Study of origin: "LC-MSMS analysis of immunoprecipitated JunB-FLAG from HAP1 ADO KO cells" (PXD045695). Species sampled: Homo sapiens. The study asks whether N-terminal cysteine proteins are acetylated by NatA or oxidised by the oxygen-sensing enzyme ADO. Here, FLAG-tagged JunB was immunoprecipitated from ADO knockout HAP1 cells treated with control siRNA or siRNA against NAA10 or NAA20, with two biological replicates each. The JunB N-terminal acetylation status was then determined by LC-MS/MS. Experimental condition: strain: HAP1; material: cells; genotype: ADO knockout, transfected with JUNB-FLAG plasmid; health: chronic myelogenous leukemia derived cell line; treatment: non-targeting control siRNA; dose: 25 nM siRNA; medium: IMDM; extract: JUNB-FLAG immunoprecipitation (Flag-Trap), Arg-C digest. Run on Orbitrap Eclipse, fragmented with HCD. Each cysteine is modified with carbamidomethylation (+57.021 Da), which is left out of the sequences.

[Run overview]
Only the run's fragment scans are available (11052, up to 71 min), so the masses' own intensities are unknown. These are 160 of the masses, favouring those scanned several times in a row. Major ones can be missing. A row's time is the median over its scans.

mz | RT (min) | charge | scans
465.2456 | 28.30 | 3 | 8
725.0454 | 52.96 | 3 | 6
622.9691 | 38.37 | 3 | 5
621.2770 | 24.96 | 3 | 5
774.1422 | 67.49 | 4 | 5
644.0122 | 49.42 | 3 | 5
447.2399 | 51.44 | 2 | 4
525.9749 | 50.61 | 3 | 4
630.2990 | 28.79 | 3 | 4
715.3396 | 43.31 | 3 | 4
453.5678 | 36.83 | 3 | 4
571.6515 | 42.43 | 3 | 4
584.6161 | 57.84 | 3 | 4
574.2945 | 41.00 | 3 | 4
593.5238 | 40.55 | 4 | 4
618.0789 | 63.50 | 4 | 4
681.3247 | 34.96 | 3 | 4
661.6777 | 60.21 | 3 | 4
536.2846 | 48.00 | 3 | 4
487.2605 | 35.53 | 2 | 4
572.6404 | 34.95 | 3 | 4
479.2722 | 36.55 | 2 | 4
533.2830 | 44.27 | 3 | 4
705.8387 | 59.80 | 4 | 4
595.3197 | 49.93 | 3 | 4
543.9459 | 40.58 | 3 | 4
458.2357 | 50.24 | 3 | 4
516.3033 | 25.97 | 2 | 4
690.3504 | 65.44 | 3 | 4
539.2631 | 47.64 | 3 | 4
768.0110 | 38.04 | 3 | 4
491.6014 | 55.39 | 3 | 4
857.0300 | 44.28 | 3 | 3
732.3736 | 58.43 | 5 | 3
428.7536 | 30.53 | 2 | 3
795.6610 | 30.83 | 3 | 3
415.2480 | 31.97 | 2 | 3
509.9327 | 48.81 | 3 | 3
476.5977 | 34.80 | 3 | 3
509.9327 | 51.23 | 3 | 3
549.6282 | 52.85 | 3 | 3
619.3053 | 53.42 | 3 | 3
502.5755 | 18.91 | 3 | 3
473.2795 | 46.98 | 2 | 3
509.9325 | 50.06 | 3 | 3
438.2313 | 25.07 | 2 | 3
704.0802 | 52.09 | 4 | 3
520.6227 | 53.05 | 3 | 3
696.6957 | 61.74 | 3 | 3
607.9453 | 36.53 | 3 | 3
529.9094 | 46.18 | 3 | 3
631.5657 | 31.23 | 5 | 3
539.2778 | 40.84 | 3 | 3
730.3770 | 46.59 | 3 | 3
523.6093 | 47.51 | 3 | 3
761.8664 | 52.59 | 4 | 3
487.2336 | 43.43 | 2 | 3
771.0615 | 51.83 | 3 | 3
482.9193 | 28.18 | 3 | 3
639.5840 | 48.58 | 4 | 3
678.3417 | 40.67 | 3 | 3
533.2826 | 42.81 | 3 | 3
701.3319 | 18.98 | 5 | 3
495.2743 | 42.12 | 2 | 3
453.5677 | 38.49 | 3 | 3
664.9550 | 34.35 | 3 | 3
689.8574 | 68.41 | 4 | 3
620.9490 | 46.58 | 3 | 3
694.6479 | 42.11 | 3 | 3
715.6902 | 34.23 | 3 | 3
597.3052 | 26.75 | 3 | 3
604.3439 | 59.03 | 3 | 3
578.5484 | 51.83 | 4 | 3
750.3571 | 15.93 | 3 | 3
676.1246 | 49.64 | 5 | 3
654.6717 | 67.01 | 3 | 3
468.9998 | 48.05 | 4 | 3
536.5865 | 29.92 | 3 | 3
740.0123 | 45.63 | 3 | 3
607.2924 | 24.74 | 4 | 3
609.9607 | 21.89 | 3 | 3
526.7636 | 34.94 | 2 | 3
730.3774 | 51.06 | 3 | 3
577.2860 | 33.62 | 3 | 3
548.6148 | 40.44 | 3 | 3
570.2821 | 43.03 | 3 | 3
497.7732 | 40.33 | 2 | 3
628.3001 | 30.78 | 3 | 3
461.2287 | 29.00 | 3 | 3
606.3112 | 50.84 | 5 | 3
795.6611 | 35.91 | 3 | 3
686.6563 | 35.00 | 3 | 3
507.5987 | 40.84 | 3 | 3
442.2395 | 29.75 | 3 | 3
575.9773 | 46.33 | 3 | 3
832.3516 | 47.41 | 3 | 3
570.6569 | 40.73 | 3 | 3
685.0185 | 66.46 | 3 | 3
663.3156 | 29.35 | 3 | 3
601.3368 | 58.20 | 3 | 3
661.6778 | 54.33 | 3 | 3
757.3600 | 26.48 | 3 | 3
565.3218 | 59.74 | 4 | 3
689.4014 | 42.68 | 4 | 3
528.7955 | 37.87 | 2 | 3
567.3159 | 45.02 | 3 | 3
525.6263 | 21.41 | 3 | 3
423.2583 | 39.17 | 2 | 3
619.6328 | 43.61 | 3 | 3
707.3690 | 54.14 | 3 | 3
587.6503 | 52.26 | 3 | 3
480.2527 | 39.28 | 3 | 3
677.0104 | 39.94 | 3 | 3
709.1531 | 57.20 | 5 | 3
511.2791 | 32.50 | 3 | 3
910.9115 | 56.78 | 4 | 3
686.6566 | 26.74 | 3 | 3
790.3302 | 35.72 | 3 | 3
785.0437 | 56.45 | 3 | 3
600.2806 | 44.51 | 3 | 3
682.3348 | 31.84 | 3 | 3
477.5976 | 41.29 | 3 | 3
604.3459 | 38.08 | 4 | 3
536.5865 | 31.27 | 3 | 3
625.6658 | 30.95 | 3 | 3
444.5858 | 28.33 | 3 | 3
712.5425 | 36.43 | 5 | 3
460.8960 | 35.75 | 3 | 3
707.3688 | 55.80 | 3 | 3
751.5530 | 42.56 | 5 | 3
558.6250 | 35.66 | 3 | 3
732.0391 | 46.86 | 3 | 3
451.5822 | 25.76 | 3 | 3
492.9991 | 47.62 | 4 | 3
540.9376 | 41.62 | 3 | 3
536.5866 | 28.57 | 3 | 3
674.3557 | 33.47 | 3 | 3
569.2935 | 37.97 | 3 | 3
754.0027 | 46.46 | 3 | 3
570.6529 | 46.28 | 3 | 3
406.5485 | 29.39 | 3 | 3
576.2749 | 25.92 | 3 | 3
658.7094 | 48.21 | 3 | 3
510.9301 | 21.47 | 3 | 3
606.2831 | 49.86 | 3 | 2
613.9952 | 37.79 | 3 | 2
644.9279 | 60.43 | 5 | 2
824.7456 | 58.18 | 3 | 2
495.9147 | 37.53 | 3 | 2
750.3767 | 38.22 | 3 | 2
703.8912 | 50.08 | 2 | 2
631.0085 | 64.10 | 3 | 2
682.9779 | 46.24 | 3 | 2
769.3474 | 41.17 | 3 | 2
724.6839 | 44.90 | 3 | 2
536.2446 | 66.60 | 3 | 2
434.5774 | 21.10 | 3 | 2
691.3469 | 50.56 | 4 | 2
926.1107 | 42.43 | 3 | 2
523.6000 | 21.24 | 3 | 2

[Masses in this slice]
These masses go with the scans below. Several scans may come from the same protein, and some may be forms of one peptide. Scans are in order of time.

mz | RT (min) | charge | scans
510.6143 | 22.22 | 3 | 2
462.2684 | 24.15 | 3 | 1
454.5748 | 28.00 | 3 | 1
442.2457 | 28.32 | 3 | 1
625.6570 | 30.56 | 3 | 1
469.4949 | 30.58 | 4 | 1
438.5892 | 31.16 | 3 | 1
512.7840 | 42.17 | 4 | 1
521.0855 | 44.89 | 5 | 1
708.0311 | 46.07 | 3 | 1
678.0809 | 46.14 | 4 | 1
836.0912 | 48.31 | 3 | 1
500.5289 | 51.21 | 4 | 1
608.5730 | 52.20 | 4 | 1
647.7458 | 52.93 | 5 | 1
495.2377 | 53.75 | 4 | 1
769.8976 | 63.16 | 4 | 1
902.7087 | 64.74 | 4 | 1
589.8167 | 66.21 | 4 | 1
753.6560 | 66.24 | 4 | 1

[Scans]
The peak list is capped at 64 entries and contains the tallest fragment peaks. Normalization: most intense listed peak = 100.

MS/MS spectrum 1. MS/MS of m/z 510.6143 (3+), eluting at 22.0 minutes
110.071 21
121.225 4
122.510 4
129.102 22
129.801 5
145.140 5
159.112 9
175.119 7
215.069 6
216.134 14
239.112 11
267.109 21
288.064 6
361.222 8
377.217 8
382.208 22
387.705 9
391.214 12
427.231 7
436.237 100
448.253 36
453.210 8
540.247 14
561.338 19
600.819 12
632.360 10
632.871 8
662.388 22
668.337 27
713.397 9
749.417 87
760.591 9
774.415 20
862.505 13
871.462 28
Labelled peaks: 749.417 [y7] | 448.253 [y4] | 668.337 [b6] | 662.388 [y6] | 382.208 [b7-H2O^2] | 110.071 [imm(H)] | 267.109 [b2] | 561.338 [y5] | 216.134 [SK internal] | 540.247 [b5] | 862.505 [y8] | 391.214 [b7^2] | 239.112 [a2] | 632.360 [y12^2] | 361.222 [y3] | 453.210 [b4] | 175.119 [y1]
Candidate sequences: {"HESVSKISTISSVR": "very high, 99%"}
From: Desmoplakin (DSP, P15924)

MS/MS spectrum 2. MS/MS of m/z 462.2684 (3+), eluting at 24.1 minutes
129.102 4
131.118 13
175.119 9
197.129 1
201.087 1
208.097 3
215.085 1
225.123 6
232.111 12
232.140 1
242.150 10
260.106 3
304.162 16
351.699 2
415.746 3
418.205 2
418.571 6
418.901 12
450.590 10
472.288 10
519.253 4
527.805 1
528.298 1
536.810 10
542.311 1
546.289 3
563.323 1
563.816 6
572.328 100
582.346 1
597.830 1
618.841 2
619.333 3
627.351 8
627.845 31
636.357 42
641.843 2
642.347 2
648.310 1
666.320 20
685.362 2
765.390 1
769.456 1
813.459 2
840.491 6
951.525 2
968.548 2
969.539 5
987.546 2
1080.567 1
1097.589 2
Labelled peaks: 572.328 [y9^2] | 636.357 [y10^2] | 627.845 [y10-NH3^2] | 304.162 [y2] | 472.288 [y7^2] | 536.810 [y8^2] | 242.150 [b2] | 175.119 [y1] | 627.351 [y10-H2O^2] | 563.816 [y9-NH3^2] | 225.123 [b2-NH3] | 415.746 [y6^2] | 546.289 [y4] | 813.459 [y6-NH3] | 685.362 [y5-NH3] | 351.699 [y5^2] | 528.298 [y8-NH3^2] | 201.087 [AE internal] | 527.805 [y8-H2O^2] | 563.323 [y9-H2O^2]
Candidate sequences: {"LQAEIKRIEER": "very high, 99%"}
From: Desmoplakin (DSP, P15924)
Looks chimeric with: CVFTGEGR, 2+, precursor 463.21. Ions: 232.140 [y2] | 260.106 [b2] | 418.205 [y4] | 519.253 [y5] | 666.320 [y6] | 765.390 [y7]

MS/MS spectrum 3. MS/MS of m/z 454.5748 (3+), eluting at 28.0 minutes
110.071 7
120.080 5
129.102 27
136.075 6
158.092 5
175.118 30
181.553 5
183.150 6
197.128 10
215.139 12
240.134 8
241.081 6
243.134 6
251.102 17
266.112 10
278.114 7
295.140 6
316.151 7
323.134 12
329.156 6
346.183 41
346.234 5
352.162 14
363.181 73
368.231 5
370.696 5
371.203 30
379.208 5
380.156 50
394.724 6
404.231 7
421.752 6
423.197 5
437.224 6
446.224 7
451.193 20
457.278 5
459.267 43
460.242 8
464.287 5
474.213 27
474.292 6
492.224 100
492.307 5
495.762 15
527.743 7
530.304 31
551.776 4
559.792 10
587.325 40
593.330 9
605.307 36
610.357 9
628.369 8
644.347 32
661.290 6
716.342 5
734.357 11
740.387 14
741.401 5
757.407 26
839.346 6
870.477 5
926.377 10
Labelled peaks: 492.224 [y4] | 363.181 [y3] | 605.307 [y5] | 175.118 [y1] | 474.213 [y4-H2O] | 129.102 [b2^2] | 757.407 [b6] | 740.387 [b6-NH3] | 215.139 [LE-CO internal] | 734.357 [y6] | 610.357 [b5-H2O] | 628.369 [b5] | 243.134 [LE internal] | 379.208 [b6^2] | 716.342 [y6-H2O] | 158.092 [y1-NH3] | 423.197 [y7-H2O^2] | 370.696 [b6-NH3^2]
Candidate sequences: {"KKLEEELEGMR": "very high, 99%"}
From: Desmoplakin (DSP, P15924)

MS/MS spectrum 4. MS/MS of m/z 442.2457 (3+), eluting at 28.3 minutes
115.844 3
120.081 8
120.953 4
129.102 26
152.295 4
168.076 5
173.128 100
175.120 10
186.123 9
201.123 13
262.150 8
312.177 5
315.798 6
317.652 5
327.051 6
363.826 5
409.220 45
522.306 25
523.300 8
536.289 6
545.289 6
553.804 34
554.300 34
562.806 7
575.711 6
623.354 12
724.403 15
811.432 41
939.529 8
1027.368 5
Labelled peaks: 173.128 [a2] | 409.220 [y3] | 811.432 [y7] | 554.300 [y10-NH3^2] | 553.804 [y10-H2O^2] | 522.306 [y4] | 724.403 [y6] | 201.123 [b2] | 623.354 [y5] | 175.120 [y1] | 186.123 [GK internal] | 262.150 [y2] | 120.081 [imm(F)] | 939.529 [y8] | 562.806 [y10^2] | 312.177 [y5^2]
Candidate sequences: {"SLQGKSTTLFSR": "very high, 99%"}
From: ATP-citrate synthase (ACLY, P53396)

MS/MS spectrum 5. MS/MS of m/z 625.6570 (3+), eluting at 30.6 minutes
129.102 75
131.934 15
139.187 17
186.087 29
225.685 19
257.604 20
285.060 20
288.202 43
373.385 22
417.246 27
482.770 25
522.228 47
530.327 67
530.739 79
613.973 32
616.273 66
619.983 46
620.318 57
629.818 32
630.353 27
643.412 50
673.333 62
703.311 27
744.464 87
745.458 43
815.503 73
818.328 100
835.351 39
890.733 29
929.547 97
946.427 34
Labelled peaks: 818.328 [b8] | 929.547 [y8] | 744.464 [y6] | 530.739 [b10^2] | 815.503 [y7] | 530.327 [y4] | 616.273 [b6] | 673.333 [b13^2] | 620.318 [p-NH3^3 isotope] | 643.412 [y5] | 522.228 [b10-NH3^2] | 619.983 [p-NH3^3] | 288.202 [y2] | 946.427 [b9] | 186.087 [NA internal] | 417.246 [y3] | 703.311 [b7] | 630.353 [y11^2]
Candidate sequences: {"GRSEADSDKNATILELR": "very high, 99%"}
From: Desmoplakin (DSP, P15924)

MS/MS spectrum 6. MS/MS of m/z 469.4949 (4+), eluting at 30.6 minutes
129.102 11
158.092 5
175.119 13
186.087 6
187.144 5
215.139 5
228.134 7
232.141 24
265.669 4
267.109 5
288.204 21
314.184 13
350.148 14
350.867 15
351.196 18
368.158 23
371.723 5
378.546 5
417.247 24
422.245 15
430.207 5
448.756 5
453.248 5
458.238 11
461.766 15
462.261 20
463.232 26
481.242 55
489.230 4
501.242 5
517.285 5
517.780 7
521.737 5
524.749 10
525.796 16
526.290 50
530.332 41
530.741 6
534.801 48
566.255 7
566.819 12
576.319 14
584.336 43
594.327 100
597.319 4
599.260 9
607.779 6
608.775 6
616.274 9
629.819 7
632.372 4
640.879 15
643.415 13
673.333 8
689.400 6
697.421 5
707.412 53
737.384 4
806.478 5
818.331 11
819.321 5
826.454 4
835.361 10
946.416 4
The same neutral mass as scan 5, in a different charge state and at about the same time. Shared peaks include scan 5's b6, b8, b9, b10^2, y2, y3, y4 and y5.
Labelled peaks: 530.332 [y4] | 417.247 [y3] | 288.204 [y2] | 175.119 [y1] | 643.415 [y5] | 818.331 [b8] | 616.274 [b6] | 566.255 [b11^2] | 607.779 [b12-H2O^2] | 530.741 [b10^2] | 521.737 [b10-H2O^2] | 158.092 [y1-NH3] | 430.207 [b4] | 501.242 [b5] | 946.416 [b9] | 265.669 [y4^2]
Candidate sequences: {"GRSEADSDKNATILELR": "very high, 99%"}
From: Desmoplakin (DSP, P15924)

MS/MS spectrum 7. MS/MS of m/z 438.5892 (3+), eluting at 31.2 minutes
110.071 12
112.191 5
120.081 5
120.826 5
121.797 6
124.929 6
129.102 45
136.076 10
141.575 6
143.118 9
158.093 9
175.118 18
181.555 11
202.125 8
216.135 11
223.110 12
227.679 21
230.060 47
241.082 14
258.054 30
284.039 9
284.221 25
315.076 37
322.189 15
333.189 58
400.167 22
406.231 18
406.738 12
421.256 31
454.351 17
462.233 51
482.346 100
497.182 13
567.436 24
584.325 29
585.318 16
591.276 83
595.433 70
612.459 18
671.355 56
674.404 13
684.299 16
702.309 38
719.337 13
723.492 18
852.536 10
Labelled peaks: 482.346 [b4] | 591.276 [y5] | 595.433 [b5] | 333.189 [y3] | 462.233 [y4] | 702.309 [y6-NH3] | 567.436 [a5] | 723.492 [b6] | 175.118 [y1] | 454.351 [a4] | 719.337 [y6] | 223.110 [y4-NH3^2] | 852.536 [b7] | 158.093 [y1-NH3]
Candidate sequences: {"LRVLLQEEGTR": "very high, 99%"}
From: Desmoplakin (DSP, P15924)

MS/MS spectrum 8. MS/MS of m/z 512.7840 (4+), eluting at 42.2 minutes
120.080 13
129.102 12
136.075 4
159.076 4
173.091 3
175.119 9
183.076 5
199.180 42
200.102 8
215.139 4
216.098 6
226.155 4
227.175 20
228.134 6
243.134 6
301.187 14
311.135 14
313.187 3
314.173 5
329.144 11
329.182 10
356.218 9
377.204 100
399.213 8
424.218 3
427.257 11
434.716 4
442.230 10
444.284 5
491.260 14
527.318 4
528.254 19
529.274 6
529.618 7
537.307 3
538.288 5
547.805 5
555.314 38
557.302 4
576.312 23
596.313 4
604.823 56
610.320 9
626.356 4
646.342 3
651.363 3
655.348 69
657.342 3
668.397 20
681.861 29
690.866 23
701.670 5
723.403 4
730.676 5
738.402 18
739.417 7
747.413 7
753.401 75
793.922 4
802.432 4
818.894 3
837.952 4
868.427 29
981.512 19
Labelled peaks: 377.204 [y6^2] | 753.401 [y6] | 655.348 [y12^2] | 604.823 [y11^2] | 199.180 [a2] | 555.314 [b5] | 868.427 [y7] | 681.861 [y13-H2O^2] | 576.312 [y10^2] | 690.866 [y13^2] | 668.397 [b6] | 227.175 [b2] | 981.512 [y8] | 528.254 [y4] | 738.402 [y14-H2O^2] | 311.135 [EAQ-H2O internal] | 491.260 [y8^2] | 427.257 [b4] | 329.144 [EAQ internal] | 329.182 [TGGI internal] | 442.230 [LEAQ internal] | 175.119 [y1] | 356.218 [b3] | 200.102 [AQ internal] | 399.213 [y3] | 747.413 [y14^2] | 216.098 [TGG internal] | 228.134 [GGI internal] | 243.134 [LE internal] | 538.288 [b5-NH3] | 314.173 [LEA internal] | 547.805 [y9^2] | 226.155 [PK internal] | 596.313 [y11-NH3^2] | 434.716 [y7^2] | 837.952 [y16-H2O^2] | 159.076 [TG internal] | 802.432 [y15-H2O^2] | 527.318 [a5] | 215.139 [LE-CO internal] | 537.307 [b5-H2O] | 313.187 [AQI internal] | 646.342 [y12-H2O^2] | 173.091 [AT internal]
Candidate sequences: {"LLEAQIATGGIIDPKESHR": "very high, 99%"}
From: Desmoplakin (DSP, P15924)

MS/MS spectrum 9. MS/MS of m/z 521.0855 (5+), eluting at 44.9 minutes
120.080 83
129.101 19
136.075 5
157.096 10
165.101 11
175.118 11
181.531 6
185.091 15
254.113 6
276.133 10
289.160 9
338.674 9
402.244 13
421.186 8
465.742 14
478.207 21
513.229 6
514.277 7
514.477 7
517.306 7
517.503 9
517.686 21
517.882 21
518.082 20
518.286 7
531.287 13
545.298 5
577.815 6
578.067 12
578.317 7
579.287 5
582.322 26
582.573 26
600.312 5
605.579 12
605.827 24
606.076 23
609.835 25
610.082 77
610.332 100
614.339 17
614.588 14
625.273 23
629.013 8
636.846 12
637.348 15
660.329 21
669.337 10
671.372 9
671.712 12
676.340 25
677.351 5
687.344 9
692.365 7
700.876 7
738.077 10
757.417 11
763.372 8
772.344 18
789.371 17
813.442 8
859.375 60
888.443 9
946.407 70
Labelled peaks: 120.080 [imm(F)] | 660.329 [y5] | 772.344 [y6-NH3] | 789.371 [y6] | 637.348 [y10^2 isotope] | 402.244 [y3] | 531.287 [y4] | 671.712 [y16^3 isotope] | 636.846 [y10^2] | 757.417 [y12^2] | 175.118 [y1] | 738.077 [y18^3] | 276.133 [b2] | 888.443 [y7] | 671.372 [y16^3] | 289.160 [y2] | 692.365 [y11-NH3^2] | 700.876 [y11^2]
Candidate sequences: {"FQNSLKELQLQKQKVEEELNR": "very high, 99%"}
From: Desmoplakin (DSP, P15924)

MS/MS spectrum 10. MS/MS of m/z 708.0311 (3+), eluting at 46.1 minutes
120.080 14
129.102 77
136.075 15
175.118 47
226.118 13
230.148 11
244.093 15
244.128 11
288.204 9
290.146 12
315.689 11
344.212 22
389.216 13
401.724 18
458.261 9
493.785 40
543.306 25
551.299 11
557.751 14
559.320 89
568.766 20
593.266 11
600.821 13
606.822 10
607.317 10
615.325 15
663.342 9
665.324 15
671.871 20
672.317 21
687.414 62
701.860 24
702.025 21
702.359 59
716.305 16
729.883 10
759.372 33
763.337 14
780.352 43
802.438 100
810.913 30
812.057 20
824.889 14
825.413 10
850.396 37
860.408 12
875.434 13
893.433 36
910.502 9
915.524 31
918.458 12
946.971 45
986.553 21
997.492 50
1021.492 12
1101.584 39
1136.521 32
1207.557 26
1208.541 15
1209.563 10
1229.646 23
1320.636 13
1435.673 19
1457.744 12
Labelled peaks: 802.438 [y7] | 559.320 [y5] | 687.414 [y6] | 702.359 [p-NH3^3] | 997.492 [y18^2] | 175.118 [y1] | 946.971 [y17^2] | 780.352 [b7] | 493.785 [y9^2] | 1101.584 [y10] | 893.433 [b8] | 1136.521 [b10] | 915.524 [y8] | 810.913 [y14^2] | 1207.557 [b11] | 1229.646 [y11] | 344.212 [y6^2] | 702.025 [p-H2O^3] | 986.553 [y9] | 568.766 [b10^2] | 671.871 [y12^2] | 1435.673 [b13] | 401.724 [y7^2] | 244.093 [QD internal] | 615.325 [y11^2] | 136.075 [imm(Y)] | 665.324 [b6] | 389.216 [y3] | 875.434 [b8-H2O] | 1320.636 [b12] | 918.458 [y16^2] | 290.146 [y2] | 1021.492 [b9] | 1457.744 [y13] | 551.299 [y10^2] | 244.128 [DK internal] | 230.148 [b2] | 606.822 [y11-NH3^2] | 458.261 [y8^2]
Candidate sequences: {"KTGSQYDIQDAIDKGLVDR": "very high, 99%"}
From: Desmoplakin (DSP, P15924)

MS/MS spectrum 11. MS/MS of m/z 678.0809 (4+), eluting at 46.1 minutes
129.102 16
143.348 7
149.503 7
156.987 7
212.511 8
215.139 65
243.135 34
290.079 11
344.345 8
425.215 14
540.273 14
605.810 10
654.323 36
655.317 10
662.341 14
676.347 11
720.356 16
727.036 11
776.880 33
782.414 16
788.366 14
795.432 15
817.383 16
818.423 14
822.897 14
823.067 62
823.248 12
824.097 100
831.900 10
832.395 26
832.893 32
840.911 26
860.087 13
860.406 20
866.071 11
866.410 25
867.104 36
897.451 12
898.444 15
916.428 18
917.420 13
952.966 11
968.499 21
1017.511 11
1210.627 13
Labelled peaks: 215.139 [a2] | 823.067 [y19^3] | 654.323 [y5] | 243.135 [b2] | 776.880 [y12^2] | 832.893 [y13-NH3^2 isotope] | 840.911 [y13^2] | 832.395 [y13-NH3^2] | 968.499 [y7] | 916.428 [b7] | 782.414 [y6] | 540.273 [y8-NH3^2] | 662.341 [y10^2] | 425.215 [y3] | 788.366 [b6] | 897.451 [y14^2] | 952.966 [y15-NH3^2] | 290.079 [EC internal] | 605.810 [y9^2] | 831.900 [y13-H2O^2]
Candidate sequences: {"LECEKQQIQNDLNQWKTQYSR": "very high, 99%"}
From: Desmoplakin (DSP, P15924)

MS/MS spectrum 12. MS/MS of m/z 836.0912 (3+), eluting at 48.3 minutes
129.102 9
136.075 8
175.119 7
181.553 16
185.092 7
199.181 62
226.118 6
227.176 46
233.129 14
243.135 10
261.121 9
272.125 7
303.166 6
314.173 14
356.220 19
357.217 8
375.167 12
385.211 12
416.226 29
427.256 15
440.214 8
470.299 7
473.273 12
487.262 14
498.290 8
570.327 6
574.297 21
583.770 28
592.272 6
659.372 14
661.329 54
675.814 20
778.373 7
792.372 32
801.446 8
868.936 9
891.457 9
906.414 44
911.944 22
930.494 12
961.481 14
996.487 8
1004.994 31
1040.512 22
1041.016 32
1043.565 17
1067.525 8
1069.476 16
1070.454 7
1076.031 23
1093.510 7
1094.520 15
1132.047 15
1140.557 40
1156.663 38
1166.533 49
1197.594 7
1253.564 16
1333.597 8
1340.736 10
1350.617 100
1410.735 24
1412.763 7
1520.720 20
Labelled peaks: 1350.617 [y13] | 199.181 [a2] | 661.329 [y7] | 1166.533 [y11] | 227.176 [b2] | 906.414 [y9] | 1140.557 [y23^2] | 1156.663 [b12] | 792.372 [y8] | 1041.016 [y21^2 isotope] | 1004.994 [y20^2] | 416.226 [y4] | 583.770 [y11^2] | 1076.031 [y22^2] | 911.944 [y18^2] | 1040.512 [y21^2] | 574.297 [y6] | 1520.720 [y15] | 675.814 [y13^2] | 356.220 [b3] | 1043.565 [b11] | 1069.476 [y10] | 1253.564 [y12] | 1132.047 [y23-NH3^2] | 427.256 [b4] | 961.481 [y19^2] | 487.262 [y5] | 314.173 [LEA internal] | 375.167 [PYN internal] | 385.211 [LEAA internal] | 243.135 [LE internal] | 1340.736 [b14] | 996.487 [y20-NH3^2] | 1333.597 [y13-NH3] | 1067.525 [y22-NH3^2] | 136.075 [imm(Y)] | 498.290 [b5] | 175.119 [y1] | 470.299 [a5] | 185.092 [PS internal] | 272.125 [EAA internal] | 570.327 [b12-NH3^2] | 226.118 [APG internal] | 303.166 [SSK internal]
Candidate sequences: {"LLEAASVSSKGLPSPYNMSSAPGSR": "very high, 99%"}
From: Desmoplakin (DSP, P15924)

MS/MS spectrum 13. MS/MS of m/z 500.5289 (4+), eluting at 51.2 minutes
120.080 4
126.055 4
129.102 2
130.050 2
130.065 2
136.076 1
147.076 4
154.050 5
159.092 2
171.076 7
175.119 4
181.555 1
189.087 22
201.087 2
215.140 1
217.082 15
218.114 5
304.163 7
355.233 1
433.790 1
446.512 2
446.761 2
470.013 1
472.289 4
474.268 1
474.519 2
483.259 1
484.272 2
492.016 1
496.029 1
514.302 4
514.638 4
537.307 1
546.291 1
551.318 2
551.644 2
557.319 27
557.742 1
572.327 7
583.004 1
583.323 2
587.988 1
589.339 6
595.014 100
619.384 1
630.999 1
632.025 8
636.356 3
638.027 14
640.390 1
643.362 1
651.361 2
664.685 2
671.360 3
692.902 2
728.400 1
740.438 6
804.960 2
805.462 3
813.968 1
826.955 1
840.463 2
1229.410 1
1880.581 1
Compared with scan 2, this peptide measures about 614.30 Da heavier. The peaks in common include that scan's y1, y2, y4, y7^2, y9^2 and y10^2.
Labelled peaks: 595.014 [y14^3] | 557.319 [y13^3] | 189.087 [a2] | 217.082 [b2] | 638.027 [y15^3] | 572.327 [y9^2] | 304.163 [y2] | 175.119 [y1] | 472.289 [y7^2] | 514.638 [y12^3 isotope] | 514.302 [y12^3] | 636.356 [y10^2] | 692.902 [y11^2] | 446.512 [y14^4] | 201.087 [AE internal] | 446.761 [y14^4 isotope] | 728.400 [b6] | 546.291 [y4] | 826.955 [y13-NH3^2] | 496.029 [p-H2O^4]
Candidate sequences: {"SEIERLQAEIKRIEER": "very high, 99%"}
From: Desmoplakin (DSP, P15924)

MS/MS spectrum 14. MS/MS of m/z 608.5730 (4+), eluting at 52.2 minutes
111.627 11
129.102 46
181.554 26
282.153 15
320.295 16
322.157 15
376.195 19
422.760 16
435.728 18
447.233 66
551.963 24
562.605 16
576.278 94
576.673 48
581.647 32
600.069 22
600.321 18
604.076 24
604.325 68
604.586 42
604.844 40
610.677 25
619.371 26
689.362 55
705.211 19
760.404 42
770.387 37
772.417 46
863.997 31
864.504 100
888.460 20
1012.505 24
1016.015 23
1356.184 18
Labelled peaks: 576.278 [y5] | 604.325 [p-NH3^4] | 447.233 [y4] | 689.362 [y6] | 772.417 [b12^2] | 760.404 [y7] | 770.387 [b6] | 581.647 [b14^3] | 604.076 [p-H2O^4] | 1012.505 [b8] | 888.460 [y8] | 376.195 [y3] | 435.728 [y8-H2O^2]
Candidate sequences: {"ENLRQEIEKFQKQALEASNR": "high, 90%"}
From: Desmoplakin (DSP, P15924)

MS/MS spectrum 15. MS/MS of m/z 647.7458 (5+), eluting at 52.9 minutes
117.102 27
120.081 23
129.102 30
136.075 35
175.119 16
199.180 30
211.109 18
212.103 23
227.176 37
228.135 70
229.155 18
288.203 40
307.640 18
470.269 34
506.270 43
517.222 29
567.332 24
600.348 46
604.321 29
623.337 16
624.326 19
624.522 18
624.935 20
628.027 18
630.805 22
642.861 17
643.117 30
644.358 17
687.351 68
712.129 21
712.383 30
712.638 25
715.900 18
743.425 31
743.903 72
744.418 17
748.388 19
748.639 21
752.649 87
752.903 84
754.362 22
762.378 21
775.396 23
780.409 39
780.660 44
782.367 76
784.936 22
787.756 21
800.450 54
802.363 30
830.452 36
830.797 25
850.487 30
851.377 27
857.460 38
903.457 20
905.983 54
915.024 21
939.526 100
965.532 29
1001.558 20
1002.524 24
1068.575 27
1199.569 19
Labelled peaks: 228.135 [b2] | 857.460 [b7-H2O] | 136.075 [imm(Y)] | 743.425 [y12^2] | 850.487 [y14^2] | 965.532 [y16^2] | 1002.524 [y8] | 567.332 [y14^3] | 775.396 [y6] | 915.024 [y15^2] | 903.457 [y7] | 211.109 [b2-NH3] | 175.119 [y1]
Candidate sequences: {"VQYDLQKANSSATETINKLKVQEQELTR": "high, 90%"}
From: Desmoplakin (DSP, P15924)

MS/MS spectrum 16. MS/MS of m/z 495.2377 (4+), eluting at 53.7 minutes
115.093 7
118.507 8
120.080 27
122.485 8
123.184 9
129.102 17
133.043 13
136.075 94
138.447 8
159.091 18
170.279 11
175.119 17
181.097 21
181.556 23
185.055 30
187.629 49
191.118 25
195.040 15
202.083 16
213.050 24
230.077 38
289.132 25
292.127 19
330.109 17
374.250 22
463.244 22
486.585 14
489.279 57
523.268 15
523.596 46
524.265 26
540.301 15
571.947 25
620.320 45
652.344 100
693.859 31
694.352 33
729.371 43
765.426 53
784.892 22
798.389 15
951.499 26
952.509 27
Labelled peaks: 652.344 [y5] | 136.075 [imm(Y)] | 489.279 [y4] | 765.426 [y6] | 187.629 [y3^2] | 620.320 [y9^2] | 729.371 [y11^2] | 230.077 [b2] | 693.859 [y10^2] | 952.509 [y7 isotope] | 120.080 [imm(F)] | 951.499 [y7] | 289.132 [CK internal] | 213.050 [b2-NH3] | 374.250 [y3] | 784.892 [y12-NH3^2] | 292.127 [YQ internal] | 159.091 [imm(W)] | 175.119 [y1] | 202.083 [a2] | 540.301 [y8^2] | 486.585 [y11^3] | 133.043 [imm(C(cam))]
Candidate sequences: {"DNYQAFCKWLYDAKR": "very high, 99%"}
From: Desmoplakin (DSP, P15924)

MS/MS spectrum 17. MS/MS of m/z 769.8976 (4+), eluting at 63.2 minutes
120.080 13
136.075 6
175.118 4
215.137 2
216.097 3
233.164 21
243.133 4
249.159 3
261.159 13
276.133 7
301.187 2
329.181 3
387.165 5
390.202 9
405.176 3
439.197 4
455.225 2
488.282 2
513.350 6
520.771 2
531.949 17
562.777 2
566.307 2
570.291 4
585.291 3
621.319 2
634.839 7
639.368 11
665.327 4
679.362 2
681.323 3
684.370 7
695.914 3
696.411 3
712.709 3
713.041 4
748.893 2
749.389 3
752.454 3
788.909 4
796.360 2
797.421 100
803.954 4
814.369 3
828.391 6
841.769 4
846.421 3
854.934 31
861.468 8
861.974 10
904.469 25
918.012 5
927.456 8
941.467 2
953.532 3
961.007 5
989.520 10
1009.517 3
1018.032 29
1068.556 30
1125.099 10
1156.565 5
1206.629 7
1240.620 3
Labelled peaks: 797.421 [y14^2] | 854.934 [y15^2] | 1068.556 [y20^2] | 1018.032 [y19^2] | 904.469 [y16^2] | 233.164 [a2] | 531.949 [y14^3] | 261.159 [b2] | 120.080 [imm(F)] | 1125.099 [y21^2] | 989.520 [y18^2] | 390.202 [b3] | 684.370 [y12^2] | 634.839 [y11^2] | 1206.629 [y22^2] | 276.133 [FQ internal] | 828.391 [b6] | 136.075 [imm(Y)] | 1156.565 [b10] | 387.165 [EFQ-H2O internal] | 961.007 [y17^2] | 788.909 [y14-NH3^2] | 665.327 [b5] | 713.041 [y20^3 isotope] | 175.118 [y1] | 570.291 [y15^3] | 439.197 [FQY internal] | 243.133 [LE internal] | 749.389 [y13^2 isotope] | 1009.517 [y19-NH3^2] | 405.176 [EFQ internal] | 216.097 [TGG internal] | 846.421 [y15-NH3^2] | 329.181 [LTGG internal] | 712.709 [y20^3] | 566.307 [y10^2] | 748.893 [y13^2] | 941.467 [b7] | 488.282 [y4] | 215.137 [LT internal]
Candidate sequences: {"FLEFQYLTGGLVDPEVHGRISTEEAIR": "very high, 99%"}
From: Desmoplakin (DSP, P15924)

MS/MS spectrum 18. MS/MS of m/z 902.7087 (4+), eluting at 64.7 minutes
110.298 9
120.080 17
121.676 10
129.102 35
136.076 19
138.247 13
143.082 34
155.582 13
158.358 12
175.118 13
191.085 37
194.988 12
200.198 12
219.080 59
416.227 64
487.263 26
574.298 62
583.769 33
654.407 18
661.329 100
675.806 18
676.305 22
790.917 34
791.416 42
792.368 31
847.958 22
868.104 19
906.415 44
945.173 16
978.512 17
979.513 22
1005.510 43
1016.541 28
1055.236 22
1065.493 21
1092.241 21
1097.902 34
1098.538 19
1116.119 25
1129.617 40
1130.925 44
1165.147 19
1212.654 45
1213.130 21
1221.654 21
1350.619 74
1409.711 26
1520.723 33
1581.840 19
Against scan 12, this peptide measures about 1101.55 Da heavier. The peaks in common include scan 12's y6, y7, y8, y9, y11^2, y13, y13^2 and y15.
Labelled peaks: 661.329 [y7] | 1350.619 [y13] | 416.227 [y4] | 574.298 [y6] | 219.080 [b2] | 1212.654 [b24-H2O^2] | 906.415 [y9] | 791.416 [b15-H2O^2] | 1129.617 [b22^2] | 191.085 [a2] | 143.082 [AA internal] | 583.769 [y11^2] | 1520.723 [y15] | 792.368 [y8] | 487.263 [y5] | 676.305 [y13^2 isotope] | 1221.654 [b24^2] | 1213.130 [b24-NH3^2] | 136.076 [imm(Y)] | 1581.840 [b15-H2O] | 675.806 [y13^2] | 978.512 [y29^3] | 175.118 [y1]
Candidate sequences: {"SMVEDITGLRLLEAASVSSKGLPSPYNMSSAPGSR": "high, 90%"}
From: Desmoplakin (DSP, P15924)

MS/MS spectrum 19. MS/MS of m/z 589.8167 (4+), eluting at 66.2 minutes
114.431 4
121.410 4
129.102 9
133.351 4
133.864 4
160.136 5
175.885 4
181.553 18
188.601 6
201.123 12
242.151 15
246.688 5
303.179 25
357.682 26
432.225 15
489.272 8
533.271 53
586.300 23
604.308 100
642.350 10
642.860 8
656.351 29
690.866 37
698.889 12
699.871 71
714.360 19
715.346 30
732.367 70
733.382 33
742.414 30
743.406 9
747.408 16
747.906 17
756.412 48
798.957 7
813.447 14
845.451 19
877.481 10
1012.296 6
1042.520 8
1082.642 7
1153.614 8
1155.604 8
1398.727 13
Labelled peaks: 604.308 [y5] | 699.871 [b12^2] | 732.367 [y6] | 533.271 [y4] | 756.412 [b13^2] | 690.866 [b12-H2O^2] | 715.346 [y6-NH3] | 656.351 [b11^2] | 357.682 [b6^2] | 303.179 [y2] | 586.300 [y5-H2O] | 845.451 [y7] | 714.360 [b6] | 747.906 [b13-NH3^2] | 747.408 [b13-H2O^2] | 242.151 [LQ internal] | 432.225 [y3] | 813.447 [b7] | 1398.727 [b12] | 201.123 [a2] | 642.350 [b17^3] | 1082.642 [b9]
Candidate sequences: {"DLKDEIVRLNDSILQATEQR": "very high, 99%"}
From: Desmoplakin (DSP, P15924)

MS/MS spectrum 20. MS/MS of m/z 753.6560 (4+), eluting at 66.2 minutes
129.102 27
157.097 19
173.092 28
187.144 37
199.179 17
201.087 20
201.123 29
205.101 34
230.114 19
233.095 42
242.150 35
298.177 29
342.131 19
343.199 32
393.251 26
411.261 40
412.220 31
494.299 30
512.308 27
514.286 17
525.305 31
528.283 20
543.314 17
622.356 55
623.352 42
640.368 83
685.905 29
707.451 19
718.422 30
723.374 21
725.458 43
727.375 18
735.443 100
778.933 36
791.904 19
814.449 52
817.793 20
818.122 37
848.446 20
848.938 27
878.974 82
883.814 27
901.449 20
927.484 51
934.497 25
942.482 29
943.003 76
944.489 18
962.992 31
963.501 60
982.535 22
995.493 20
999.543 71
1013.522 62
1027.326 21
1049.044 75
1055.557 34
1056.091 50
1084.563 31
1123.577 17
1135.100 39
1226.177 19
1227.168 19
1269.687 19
Labelled peaks: 878.974 [y15^2] | 943.003 [y16^2] | 999.543 [y17^2] | 814.449 [y14^2] | 1056.091 [y18^2] | 233.095 [b2] | 818.122 [y22^3 isotope] | 778.933 [y13^2] | 205.101 [a2] | 685.905 [y11^2] | 934.497 [y16-NH3^2] | 817.793 [y22^3] | 901.449 [b9] | 1269.687 [y23^2] | 1226.177 [y22^2]
Candidate sequences: {"TMIQSPSGVILQEAADVHARYIELLTR": "high, 90%"}
From: Desmoplakin (DSP, P15924)

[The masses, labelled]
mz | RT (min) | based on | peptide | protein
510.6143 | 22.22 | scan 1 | HESVSKISTISSVR | DSP
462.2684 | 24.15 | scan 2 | LQAEIKRIEER | DSP
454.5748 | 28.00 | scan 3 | KKLEEELEGMR | DSP
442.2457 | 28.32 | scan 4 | SLQGKSTTLFSR | ACLY
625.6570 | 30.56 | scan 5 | GRSEADSDKNATILELR | DSP
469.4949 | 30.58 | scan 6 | GRSEADSDKNATILELR | DSP
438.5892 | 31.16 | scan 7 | LRVLLQEEGTR | DSP
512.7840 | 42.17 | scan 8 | LLEAQIATGGIIDPKESHR | DSP
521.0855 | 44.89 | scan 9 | FQNSLKELQLQKQKVEEELNR | DSP
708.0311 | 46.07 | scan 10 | KTGSQYDIQDAIDKGLVDR | DSP
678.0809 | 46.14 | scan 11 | LECEKQQIQNDLNQWKTQYSR | DSP
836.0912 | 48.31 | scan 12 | LLEAASVSSKGLPSPYNMSSAPGSR | DSP
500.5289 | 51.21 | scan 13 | SEIERLQAEIKRIEER | DSP
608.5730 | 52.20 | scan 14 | ENLRQEIEKFQKQALEASNR | DSP
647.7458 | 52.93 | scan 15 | VQYDLQKANSSATETINKLKVQEQELTR | DSP
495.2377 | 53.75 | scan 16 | DNYQAFCKWLYDAKR | DSP
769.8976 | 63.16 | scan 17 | FLEFQYLTGGLVDPEVHGRISTEEAIR | DSP
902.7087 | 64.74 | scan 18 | SMVEDITGLRLLEAASVSSKGLPSPYNMSSAPGSR | DSP
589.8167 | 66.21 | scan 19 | DLKDEIVRLNDSILQATEQR | DSP
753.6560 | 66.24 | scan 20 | TMIQSPSGVILQEAADVHARYIELLTR | DSP

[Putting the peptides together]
- Scans 1, 2, 3, 5, 6, 7, 8, 9, 10, 11, 12, 13, 14, 15, 16, 17, 18, 19 and 20: 18 peptides of Desmoplakin (DSP, P15924). These scans cover residues 893-907, 983-1009, 1174-1184, 1248-1267, 1510-1537, 1559-1579, 1592-1602, 1737-1753, 1778-1797, 1853-1873, 1897-1912, 2367-2385, 2523-2541, 2587-2600, 2726-2752 and 2792-2826 of its 2871 residues.